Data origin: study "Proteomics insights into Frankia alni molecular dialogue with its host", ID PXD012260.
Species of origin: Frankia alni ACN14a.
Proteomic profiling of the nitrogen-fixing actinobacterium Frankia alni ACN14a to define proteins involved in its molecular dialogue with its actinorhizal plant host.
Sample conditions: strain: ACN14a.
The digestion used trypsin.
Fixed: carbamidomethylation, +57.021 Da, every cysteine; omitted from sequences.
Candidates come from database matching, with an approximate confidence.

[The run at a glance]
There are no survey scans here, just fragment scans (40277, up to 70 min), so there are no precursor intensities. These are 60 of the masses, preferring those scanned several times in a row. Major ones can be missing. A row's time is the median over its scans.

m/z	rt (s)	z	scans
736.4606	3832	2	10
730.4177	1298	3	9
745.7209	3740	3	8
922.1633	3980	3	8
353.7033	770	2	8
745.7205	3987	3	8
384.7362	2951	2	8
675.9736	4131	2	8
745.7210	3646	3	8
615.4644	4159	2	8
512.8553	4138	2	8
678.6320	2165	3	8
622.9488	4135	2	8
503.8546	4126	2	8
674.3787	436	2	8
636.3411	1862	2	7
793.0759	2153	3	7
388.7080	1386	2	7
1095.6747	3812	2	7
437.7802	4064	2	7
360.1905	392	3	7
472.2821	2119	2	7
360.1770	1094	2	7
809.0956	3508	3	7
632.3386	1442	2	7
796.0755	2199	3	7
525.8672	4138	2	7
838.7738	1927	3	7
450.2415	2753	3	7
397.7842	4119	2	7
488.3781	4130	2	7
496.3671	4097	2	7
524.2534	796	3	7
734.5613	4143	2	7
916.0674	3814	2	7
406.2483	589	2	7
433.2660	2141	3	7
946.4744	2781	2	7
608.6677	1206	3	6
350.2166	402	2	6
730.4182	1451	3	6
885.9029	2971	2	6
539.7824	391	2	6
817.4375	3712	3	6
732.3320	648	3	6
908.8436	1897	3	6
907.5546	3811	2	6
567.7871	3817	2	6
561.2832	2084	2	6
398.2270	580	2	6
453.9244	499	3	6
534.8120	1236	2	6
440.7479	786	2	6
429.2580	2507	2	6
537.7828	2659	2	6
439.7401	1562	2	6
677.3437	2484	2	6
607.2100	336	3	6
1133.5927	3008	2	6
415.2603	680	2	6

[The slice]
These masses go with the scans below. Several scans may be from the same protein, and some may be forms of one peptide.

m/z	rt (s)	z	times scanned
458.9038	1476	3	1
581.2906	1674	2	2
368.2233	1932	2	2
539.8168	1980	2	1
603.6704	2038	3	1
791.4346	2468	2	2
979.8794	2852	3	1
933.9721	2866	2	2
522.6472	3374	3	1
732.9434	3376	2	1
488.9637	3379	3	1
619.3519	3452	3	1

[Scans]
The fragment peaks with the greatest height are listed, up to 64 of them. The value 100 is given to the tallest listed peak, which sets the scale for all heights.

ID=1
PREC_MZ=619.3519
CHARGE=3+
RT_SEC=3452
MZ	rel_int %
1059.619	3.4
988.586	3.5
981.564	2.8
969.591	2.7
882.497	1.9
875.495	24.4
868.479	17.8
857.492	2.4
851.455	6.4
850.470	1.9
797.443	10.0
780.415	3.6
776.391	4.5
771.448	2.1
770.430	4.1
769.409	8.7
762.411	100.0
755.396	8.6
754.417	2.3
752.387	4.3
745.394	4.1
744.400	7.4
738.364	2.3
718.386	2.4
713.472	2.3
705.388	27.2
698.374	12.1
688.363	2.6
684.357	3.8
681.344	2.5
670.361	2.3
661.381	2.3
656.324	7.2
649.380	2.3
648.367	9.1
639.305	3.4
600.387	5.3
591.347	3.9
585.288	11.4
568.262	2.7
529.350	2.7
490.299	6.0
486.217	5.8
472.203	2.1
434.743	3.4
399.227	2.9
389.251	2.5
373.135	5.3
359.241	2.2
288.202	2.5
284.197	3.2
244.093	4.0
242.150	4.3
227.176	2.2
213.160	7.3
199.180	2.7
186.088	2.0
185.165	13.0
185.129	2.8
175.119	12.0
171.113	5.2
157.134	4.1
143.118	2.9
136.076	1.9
Shortlist:
1. IVNEELVAILGGGTTTLR [firm, 99%]
Protein: Signal recognition particle protein (ffh, Q0RDP1)
Peak labels: y8 (762.41); y7 (705.39); y9 (875.50); b8 (868.48); a2 (185.17); b6 (698.37); y1 (175.12); b5 (585.29); b7 (797.44); y6 (648.37); y8-H2O (744.40); b2 (213.16); b8-NH3 (851.46); y4 (490.30); NEEL internal (486.22); NEE internal (373.14); VA internal (171.11); AI-CO internal (157.13); NE internal (244.09); y5 (591.35); b7-NH3 (780.42); y10 (988.59); y11 (1059.62); LVA internal (284.20); VA-CO internal (143.12); AI internal (185.13); b9 (981.56); b5-NH3 (568.26); IL-CO internal (199.18); y7-NH3 (688.36); y2 (288.20); y3 (389.25); b6-NH3 (681.34); y9-H2O (857.49); IL internal (227.18); VNEE internal (472.20); b8-H2O (850.47)

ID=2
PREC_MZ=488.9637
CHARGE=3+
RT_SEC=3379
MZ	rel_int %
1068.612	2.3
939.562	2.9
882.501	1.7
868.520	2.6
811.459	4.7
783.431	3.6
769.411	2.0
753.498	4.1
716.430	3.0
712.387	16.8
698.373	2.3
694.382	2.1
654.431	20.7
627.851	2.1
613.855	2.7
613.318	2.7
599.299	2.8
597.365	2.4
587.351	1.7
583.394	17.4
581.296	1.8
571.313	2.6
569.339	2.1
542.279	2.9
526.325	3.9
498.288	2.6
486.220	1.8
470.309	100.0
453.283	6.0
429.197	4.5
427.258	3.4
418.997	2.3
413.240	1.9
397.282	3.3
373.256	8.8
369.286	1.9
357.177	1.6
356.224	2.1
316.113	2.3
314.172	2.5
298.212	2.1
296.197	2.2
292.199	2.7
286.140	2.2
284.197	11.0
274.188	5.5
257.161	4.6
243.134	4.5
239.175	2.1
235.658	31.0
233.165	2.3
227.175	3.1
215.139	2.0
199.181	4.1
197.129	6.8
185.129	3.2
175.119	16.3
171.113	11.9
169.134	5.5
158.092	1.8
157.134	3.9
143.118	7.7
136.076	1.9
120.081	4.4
Shortlist:
1. VALLEADVALPVVR [firm, 99%]
Protein: Signal recognition particle protein (ffh, Q0RDP1)
Peak labels: y4 (470.31); y4^2 (235.66); y6 (654.43); y5 (583.39); b7 (712.39); y1 (175.12); b2 (171.11); b3 (284.20); y3 (373.26); a2 (143.12); PV internal (197.13); y4-NH3 (453.28); y2 (274.19); PV-CO internal (169.13); b8 (811.46); y2-NH3 (257.16); LE internal (243.13); LEAD internal (429.20); LL-CO internal (199.18); y7 (753.50); AL-CO internal (157.13); b5 (526.33); ALLE internal (427.26); b4 (397.28); AL internal (185.13); LL internal (227.18); y9 (939.56); y5^2 (292.20); y8 (868.52); LEA internal (314.17); b6 (597.37); EAD internal (316.11); y10 (1068.61); ADV internal (286.14); PVV internal (296.20); ALL internal (298.21); b7-H2O (694.38); LE-CO internal (215.14); a4 (369.29); y1-NH3 (158.09); b9 (882.50); ADVA internal (357.18)

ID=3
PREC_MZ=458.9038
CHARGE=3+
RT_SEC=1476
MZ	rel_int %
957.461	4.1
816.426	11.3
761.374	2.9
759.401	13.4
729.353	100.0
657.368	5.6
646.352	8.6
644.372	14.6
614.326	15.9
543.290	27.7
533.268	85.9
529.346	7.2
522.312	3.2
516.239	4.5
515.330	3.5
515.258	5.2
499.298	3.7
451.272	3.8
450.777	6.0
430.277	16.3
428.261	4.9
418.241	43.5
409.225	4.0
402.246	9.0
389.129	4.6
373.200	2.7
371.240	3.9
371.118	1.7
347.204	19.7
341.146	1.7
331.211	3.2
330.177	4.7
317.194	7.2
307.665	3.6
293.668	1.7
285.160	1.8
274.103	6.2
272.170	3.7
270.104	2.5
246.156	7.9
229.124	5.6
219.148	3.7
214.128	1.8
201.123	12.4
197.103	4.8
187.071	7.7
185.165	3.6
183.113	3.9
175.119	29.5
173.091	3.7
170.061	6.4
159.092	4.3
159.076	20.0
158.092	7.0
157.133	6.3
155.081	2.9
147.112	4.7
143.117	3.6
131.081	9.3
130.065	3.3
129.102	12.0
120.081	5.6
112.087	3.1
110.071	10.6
Shortlist:
1. GRLTDADIDATAR [firm, 99%]
Protein: Signal recognition particle protein (ffh, Q0RDP1)
Peak labels: b7 (729.35); y5 (533.27); y4 (418.24); y1 (175.12); b5 (543.29); DA-CO internal (159.08); y3 (347.20); b6 (614.33); y6 (646.35); y2 (246.16); DA internal (187.07); y1-NH3 (158.09); y5-H2O (515.26); b4 (428.26); b2-NH3 (197.10); y3-NH3 (330.18); y5-NH3 (516.24); b9 (957.46); RLT internal (371.24); AT internal (173.09); b6^2 (307.67); Imm-R-NH3 (112.09); y7 (761.37); AT-H2O internal (155.08); b2 (214.13)

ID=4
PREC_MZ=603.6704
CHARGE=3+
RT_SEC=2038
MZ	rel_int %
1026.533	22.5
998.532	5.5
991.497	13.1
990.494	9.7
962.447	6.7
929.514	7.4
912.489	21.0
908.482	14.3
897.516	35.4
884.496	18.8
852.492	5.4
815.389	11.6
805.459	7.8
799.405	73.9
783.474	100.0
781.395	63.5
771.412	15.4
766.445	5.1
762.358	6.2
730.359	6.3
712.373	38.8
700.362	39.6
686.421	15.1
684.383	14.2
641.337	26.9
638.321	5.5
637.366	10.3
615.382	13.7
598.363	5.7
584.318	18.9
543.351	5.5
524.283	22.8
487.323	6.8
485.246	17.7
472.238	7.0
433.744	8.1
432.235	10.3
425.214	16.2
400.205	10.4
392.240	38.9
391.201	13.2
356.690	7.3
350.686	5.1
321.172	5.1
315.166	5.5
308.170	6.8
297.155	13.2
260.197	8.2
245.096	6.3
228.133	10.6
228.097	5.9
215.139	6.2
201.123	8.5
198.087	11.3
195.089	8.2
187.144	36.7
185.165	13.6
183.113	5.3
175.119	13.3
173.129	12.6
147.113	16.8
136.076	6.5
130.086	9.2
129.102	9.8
Shortlist:
1. ARGAEVGASLNPAQQVIK [firm, 99%]
Protein: Signal recognition particle protein (ffh, Q0RDP1)
Peak labels: y7 (783.47); b9 (799.41); b9-H2O (781.40); y7^2 (392.24); b8 (712.37); y8 (897.52); b7 (641.34); PAQQV internal (524.28); b11 (1026.53); b10 (912.49); b6 (584.32); a10 (884.50); b5 (485.25); y1 (147.11); PAQQ internal (425.21); a9 (771.41); y6 (686.42); a8 (684.38); y5 (615.38); b9-H2O^2 (391.20); PAQ internal (297.16); SL-CO internal (173.13); LN internal (228.13); b9^2 (400.21); PAQQVI internal (637.37); y1-H2O (129.10); y1-NH3 (130.09); SL internal (201.12); y2 (260.20); b8^2 (356.69); y4 (487.32); a11 (998.53); SLN internal (315.17); SL-H2O internal (183.11); y7-NH3 (766.45); b7^2 (321.17)

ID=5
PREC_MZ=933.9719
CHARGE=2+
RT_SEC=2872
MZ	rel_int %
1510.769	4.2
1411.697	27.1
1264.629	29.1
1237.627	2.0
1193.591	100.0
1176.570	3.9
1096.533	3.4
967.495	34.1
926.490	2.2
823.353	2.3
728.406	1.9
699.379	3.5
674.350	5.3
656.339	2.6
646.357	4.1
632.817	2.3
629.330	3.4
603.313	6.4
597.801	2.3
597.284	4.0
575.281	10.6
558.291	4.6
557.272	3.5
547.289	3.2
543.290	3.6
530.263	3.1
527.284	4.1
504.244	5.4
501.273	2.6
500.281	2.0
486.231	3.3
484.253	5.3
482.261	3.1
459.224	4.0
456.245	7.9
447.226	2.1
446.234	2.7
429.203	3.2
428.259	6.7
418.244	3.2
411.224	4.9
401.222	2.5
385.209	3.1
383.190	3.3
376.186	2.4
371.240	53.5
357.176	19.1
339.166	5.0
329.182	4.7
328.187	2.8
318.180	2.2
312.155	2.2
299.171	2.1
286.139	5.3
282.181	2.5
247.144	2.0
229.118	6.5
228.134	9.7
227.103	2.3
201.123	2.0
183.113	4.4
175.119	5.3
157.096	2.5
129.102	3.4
Shortlist:
1. AGVEVFAPEPGNGVGDPVR [firm, 99%]
Protein: Signal recognition particle protein (ffh, Q0RDP1)
Peak labels: y12 (1193.59); y3 (371.24); y10 (967.50); y13 (1264.63); y14 (1411.70); b4 (357.18); b3 (228.13); b5 (456.25); VE internal (229.12); b6 (603.31); y1 (175.12); y10^2 (484.25); GVE internal (286.14); b7 (674.35); b4-H2O (339.17); a4 (329.18); y15 (1510.77); a7 (646.36); y12-NH3 (1176.57); y5 (543.29); y7 (699.38); GV-CO internal (129.10); y11 (1096.53); GVEV internal (385.21); VEV internal (328.19); b7-H2O (656.34); GV internal (157.10); EVF internal (376.19); PE internal (227.10); y13^2 (632.82); VFA internal (318.18); DPV internal (312.16); EVFA internal (447.23); VF internal (247.14); VE-CO internal (201.12)

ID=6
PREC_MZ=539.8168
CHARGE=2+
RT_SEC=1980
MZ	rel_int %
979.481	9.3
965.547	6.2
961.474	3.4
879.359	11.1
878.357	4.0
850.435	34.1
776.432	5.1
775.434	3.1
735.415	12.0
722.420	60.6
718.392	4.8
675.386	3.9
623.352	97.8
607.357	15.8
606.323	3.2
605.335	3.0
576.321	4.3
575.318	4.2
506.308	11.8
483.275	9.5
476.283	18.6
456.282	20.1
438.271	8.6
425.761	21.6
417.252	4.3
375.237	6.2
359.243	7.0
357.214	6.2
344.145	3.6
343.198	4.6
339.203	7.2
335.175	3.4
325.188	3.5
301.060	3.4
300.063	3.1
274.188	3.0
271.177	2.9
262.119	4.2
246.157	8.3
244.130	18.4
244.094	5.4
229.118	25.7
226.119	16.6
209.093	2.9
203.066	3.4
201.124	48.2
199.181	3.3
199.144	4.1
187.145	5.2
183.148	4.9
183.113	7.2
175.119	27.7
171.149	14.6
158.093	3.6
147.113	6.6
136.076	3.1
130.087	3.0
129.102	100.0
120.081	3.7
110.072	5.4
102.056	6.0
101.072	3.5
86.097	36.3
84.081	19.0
Shortlist:
1. LDKVFTSLR [firm, 99%]
Protein: Signal recognition particle protein (ffh, Q0RDP1)
Peak labels: y5 (623.35); y6 (722.42); a2 (201.12); Imm-L/I (86.10); y1 (175.12); b2 (229.12); y7^2 (425.76); b4 (456.28); Imm-K-NH3 (84.08); y4 (476.28); DK internal (244.13); y8^2 (483.28); b4-H2O (438.27); b3-H2O (339.20); y3 (375.24); y8 (965.55); b3 (357.21); DKV internal (343.20); y7-NH3^2 (417.25); Imm-F (120.08); y1-NH3 (158.09); y5-NH3 (606.32); y2-NH3 (271.18)

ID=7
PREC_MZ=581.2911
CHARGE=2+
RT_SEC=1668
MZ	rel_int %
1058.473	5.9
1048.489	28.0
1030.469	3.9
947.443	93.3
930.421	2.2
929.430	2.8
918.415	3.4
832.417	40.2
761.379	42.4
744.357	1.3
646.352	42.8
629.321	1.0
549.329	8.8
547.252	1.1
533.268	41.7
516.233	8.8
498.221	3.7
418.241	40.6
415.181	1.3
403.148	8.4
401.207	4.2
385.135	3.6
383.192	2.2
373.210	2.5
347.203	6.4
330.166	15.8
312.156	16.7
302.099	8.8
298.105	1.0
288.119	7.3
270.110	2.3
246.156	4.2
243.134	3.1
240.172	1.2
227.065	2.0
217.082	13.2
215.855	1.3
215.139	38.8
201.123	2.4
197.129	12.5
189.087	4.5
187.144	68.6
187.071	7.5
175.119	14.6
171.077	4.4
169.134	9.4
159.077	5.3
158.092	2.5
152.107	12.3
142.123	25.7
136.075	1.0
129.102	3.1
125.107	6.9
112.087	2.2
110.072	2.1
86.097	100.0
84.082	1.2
Against scan 3, this peptide measures about 213.12 Da lighter. The peaks in common include that scan's y1, y2, y3, y4, y5, y6 and y7. Shifted by that mass: that scan's b4 to 215.14 (b2 here), b5 to 330.17 (b3 here), b6 to 401.21 (b4 here), b7 to 516.23 (b5 here).
Shortlist:
1. LTDADIDATAR [firm, 99%]
Protein: Signal recognition particle protein (ffh, Q0RDP1)
Peak labels: Imm-L/I (86.10); y9 (947.44); a2 (187.14); y6 (646.35); y7 (761.38); y5 (533.27); y4 (418.24); y8 (832.42); b2 (215.14); y10 (1048.49); b3-H2O (312.16); b3 (330.17); y1 (175.12); TD internal (217.08); b2-H2O (197.13); DAD internal (302.10); b5 (516.23); TDAD internal (403.15); DA internal (187.07); TDA internal (288.12); y3 (347.20); DA-CO internal (159.08); TD-CO internal (189.09); y2 (246.16); b4 (401.21); b5-H2O (498.22); y9-H2O (929.43); a4 (373.21); y1-NH3 (158.09); TDA-H2O internal (270.11); b4-H2O (383.19); Imm-R-NH3 (112.09); y9-NH3 (930.42); y7-NH3 (744.36); DADI internal (415.18); b6 (629.32)

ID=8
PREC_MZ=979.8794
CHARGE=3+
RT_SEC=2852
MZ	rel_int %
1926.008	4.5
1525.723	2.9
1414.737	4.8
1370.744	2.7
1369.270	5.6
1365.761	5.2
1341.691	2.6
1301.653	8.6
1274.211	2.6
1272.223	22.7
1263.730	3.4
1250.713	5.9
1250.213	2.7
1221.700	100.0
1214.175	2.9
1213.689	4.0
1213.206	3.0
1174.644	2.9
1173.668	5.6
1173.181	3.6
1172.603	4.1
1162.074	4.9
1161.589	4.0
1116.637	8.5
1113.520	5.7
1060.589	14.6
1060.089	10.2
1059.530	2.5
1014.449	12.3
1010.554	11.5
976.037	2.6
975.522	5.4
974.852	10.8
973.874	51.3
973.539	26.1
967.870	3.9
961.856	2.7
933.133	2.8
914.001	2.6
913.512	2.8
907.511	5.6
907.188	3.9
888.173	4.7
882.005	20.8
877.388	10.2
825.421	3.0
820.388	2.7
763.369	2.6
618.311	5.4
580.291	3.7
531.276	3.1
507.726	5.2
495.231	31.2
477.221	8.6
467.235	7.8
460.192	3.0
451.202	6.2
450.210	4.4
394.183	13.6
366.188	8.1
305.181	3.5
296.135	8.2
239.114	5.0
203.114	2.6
Shortlist:
1. AQGHTPLLVAADLQRPNAVNQLQVVGAR via the M+1 peak [good, 90%]
Protein: Signal recognition particle protein (ffh, Q0RDP1)
Peak labels: y23^2 (1221.70); parent-NH3^3 (973.87); b5 (495.23); parent-H2O^3 (973.54); y24^2 (1272.22); y16^2 (882.01); y20^2 iso1 (1060.59); b4 (394.18); y19^2 (1010.55); y20^2 (1060.09); b5-H2O (477.22); y21^2 (1116.64); GHT internal (296.14); a4 (366.19); a5 (467.24); y26^2 (1369.27); y13 (1365.76); b3-H2O (239.11); y22^2 (1173.18)

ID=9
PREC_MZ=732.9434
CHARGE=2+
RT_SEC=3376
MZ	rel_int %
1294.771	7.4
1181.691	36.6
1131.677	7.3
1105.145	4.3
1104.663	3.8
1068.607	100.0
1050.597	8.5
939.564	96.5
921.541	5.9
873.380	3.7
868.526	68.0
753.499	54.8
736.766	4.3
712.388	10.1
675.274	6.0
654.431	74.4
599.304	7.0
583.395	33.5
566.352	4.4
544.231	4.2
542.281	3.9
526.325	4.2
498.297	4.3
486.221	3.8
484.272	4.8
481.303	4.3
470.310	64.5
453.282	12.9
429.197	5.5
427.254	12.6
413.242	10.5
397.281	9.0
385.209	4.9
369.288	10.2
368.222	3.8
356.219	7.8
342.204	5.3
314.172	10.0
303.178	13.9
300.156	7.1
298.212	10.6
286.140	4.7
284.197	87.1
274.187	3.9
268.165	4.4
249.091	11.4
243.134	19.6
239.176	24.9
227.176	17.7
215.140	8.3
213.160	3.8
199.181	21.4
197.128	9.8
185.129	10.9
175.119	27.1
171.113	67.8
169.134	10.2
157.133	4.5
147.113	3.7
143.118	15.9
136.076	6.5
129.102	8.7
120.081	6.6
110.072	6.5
Same neutral mass as scan 2, in a different charge state and at about the same time. Recurring here: scan 2's y2, y4, y5, y6, y7, y8, y9 and y10.
Shortlist:
1. VALLEADVALPVVR [firm, 99%]
Protein: Signal recognition particle protein (ffh, Q0RDP1)
Peak labels: y10 (1068.61); y9 (939.56); b3 (284.20); y6 (654.43); y8 (868.53); b2 (171.11); y4 (470.31); y7 (753.50); y11 (1181.69); y5 (583.40); y1 (175.12); LL-CO internal (199.18); LE internal (243.13); LL internal (227.18); a2 (143.12); y4-NH3 (453.28); ALLE internal (427.25); AL internal (185.13); ALL internal (298.21); a4 (369.29); PV-CO internal (169.13); b7 (712.39); LEA internal (314.17); PV internal (197.13); b4 (397.28); y10-H2O (1050.60); LE-CO internal (215.14); LLE internal (356.22); y12 (1294.77); LEAD internal (429.20); ADV internal (286.14); AL-CO internal (157.13); b5 (526.33); y2 (274.19)

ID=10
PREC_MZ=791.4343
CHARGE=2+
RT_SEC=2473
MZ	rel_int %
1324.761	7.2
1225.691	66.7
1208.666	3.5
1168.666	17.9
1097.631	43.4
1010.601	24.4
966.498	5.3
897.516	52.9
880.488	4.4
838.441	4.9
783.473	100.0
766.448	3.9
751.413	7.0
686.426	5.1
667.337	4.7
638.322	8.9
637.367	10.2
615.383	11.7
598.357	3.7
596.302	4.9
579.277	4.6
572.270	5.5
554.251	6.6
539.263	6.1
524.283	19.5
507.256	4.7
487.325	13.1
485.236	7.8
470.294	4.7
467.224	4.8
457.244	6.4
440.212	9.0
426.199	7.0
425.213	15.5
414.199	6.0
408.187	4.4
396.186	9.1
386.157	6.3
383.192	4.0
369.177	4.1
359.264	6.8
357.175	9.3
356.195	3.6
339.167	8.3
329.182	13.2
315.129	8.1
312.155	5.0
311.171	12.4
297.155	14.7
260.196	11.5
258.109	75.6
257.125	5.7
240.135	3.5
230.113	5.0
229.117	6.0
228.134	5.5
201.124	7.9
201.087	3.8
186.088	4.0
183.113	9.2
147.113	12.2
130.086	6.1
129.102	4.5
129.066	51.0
Against scan 4, the neutral mass is about 227.14 Da lighter. Shared peaks include scan 4's y1, y2, y4, y5, y6, y7 and y8. Shifted by that mass: scan 4's b5 to 258.11 (b3 here), b6 to 357.18 (b4 here), b7 to 414.20 (b5 here), b8 to 485.24 (b6 here), b9 to 572.27 (b7 here).
Shortlist:
1. GAEVGASLNPAQQVIK [firm, 99%]
Protein: Signal recognition particle protein (ffh, Q0RDP1)
Peak labels: y7 (783.47); b3 (258.11); y12 (1225.69); y8 (897.52); b2 (129.07); y10 (1097.63); y9 (1010.60); PAQQV internal (524.28); y11 (1168.67); PAQQ internal (425.21); PAQ internal (297.16); a4 (329.18); y4 (487.33); y1 (147.11); y5 (615.38); y2 (260.20); PAQQVI internal (637.37); b4 (357.18); SL-H2O internal (183.11); b5-H2O (396.19); b4-H2O (339.17); SL internal (201.12); b6 (485.24); y13 (1324.76); y3 (359.26); b7-H2O (554.25); a6 (457.24); y1-NH3 (130.09); EV internal (229.12); b5 (414.20); QQ internal (257.13); LN internal (228.13); b7 (572.27); y6 (686.43); a3 (230.11); b6-H2O (467.22); y4-NH3 (470.29); b8-H2O (667.34); y1-H2O (129.10); y8-NH3 (880.49); y7-NH3 (766.45); AE internal (201.09); y5-NH3 (598.36); QQV internal (356.20); y12-NH3 (1208.67)

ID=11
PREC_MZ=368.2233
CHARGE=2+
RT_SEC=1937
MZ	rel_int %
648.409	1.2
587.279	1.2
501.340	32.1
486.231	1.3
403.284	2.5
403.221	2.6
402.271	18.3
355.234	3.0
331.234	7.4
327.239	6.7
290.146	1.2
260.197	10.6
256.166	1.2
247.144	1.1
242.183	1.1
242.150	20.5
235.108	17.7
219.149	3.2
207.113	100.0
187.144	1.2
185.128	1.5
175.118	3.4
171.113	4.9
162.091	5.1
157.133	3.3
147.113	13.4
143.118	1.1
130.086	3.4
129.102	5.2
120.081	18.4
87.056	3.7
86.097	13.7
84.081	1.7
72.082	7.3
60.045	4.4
Shortlist:
1. SFVAAIK [firm, 99%]
Protein: Signal recognition particle protein (ffh, Q0RDP1)
Peak labels: a2 (207.11); y5 (501.34); VAA internal (242.15); Imm-F (120.08); y4 (402.27); b2 (235.11); Imm-L/I (86.10); y1 (147.11); y2 (260.20); y3 (331.23); Imm-V (72.08); y1-H2O (129.10); VA internal (171.11); a1 (60.05); y1-NH3 (130.09); AI-CO internal (157.13); FV-CO internal (219.15); VAAI internal (355.23); Imm-K-NH3 (84.08); AI internal (185.13); y6 (648.41); AAI internal (256.17); FV internal (247.14); VA-CO internal (143.12)

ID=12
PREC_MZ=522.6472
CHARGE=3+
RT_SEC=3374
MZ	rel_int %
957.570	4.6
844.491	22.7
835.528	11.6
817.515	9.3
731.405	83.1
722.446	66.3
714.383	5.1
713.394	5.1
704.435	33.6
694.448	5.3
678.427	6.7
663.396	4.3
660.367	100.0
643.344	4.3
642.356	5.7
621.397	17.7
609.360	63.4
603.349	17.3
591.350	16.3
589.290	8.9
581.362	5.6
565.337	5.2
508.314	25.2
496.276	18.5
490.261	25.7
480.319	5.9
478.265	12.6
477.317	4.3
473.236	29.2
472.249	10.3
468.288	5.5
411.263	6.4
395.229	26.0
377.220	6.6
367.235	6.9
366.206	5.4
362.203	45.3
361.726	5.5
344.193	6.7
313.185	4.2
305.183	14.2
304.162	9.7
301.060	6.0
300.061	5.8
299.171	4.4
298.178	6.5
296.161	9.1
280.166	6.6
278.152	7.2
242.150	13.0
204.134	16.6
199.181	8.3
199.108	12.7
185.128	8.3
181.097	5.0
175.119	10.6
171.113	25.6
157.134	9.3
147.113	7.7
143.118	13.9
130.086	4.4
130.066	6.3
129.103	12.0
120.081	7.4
Shortlist:
1. TPPTVILLAGLQGTGK [firm, 98%]
Protein: Signal recognition particle protein (ffh, Q0RDP1)
Peak labels: y7 (660.37); y8 (731.41); b7 (722.45); b6 (609.36); y4 (362.20); b7-H2O (704.44); y5-NH3 (473.24); PPTV internal (395.23); y5 (490.26); a2 (171.11); PPTVI internal (508.31); y9 (844.49); b5 (496.28); PPTVIL internal (621.40); y6 (603.35); y2 (204.13); b6-H2O (591.35); y3 (305.18); LQ internal (242.15); b2 (199.11); b5-H2O (478.27); y1-H2O (129.10); b8 (835.53); y5-H2O (472.25); LA-CO internal (157.13); b8-H2O (817.52); b3 (296.16); LA internal (185.13); y1 (147.11); b3-H2O (278.15); y4-H2O (344.19); PTV-H2O internal (280.17); PTV internal (298.18); PTVI internal (411.26); y7-H2O (642.36); a6 (581.36); y8^2 (366.21); a7 (694.45); y8-NH3 (714.38); y8-H2O (713.39); b2-H2O (181.10); y10 (957.57); y1-NH3 (130.09); GLQ internal (299.17); y7-NH3 (643.34)

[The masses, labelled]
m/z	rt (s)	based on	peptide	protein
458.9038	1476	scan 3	GRLTDADIDATAR	ffh
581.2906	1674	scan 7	LTDADIDATAR	ffh
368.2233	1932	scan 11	SFVAAIK	ffh
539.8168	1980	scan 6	LDKVFTSLR	ffh
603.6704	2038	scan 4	ARGAEVGASLNPAQQVIK	ffh
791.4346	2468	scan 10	GAEVGASLNPAQQVIK	ffh
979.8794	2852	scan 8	AQGHTPLLVAADLQRPNAVNQLQVVGAR via the M+1 peak	ffh
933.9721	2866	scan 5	AGVEVFAPEPGNGVGDPVR	ffh
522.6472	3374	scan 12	TPPTVILLAGLQGTGK	ffh
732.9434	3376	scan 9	VALLEADVALPVVR	ffh
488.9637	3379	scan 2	VALLEADVALPVVR	ffh
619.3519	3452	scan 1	IVNEELVAILGGGTTTLR	ffh

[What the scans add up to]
- Scans 1, 2, 3, 4, 5, 6, 7, 8, 9, 10, 11 and 12: 11 peptides of Signal recognition particle protein (ffh, Q0RDP1). These scans cover residues 9-17, 20-32, 36-56, 59-94, 98-113 and 126-172 of its 517 residues.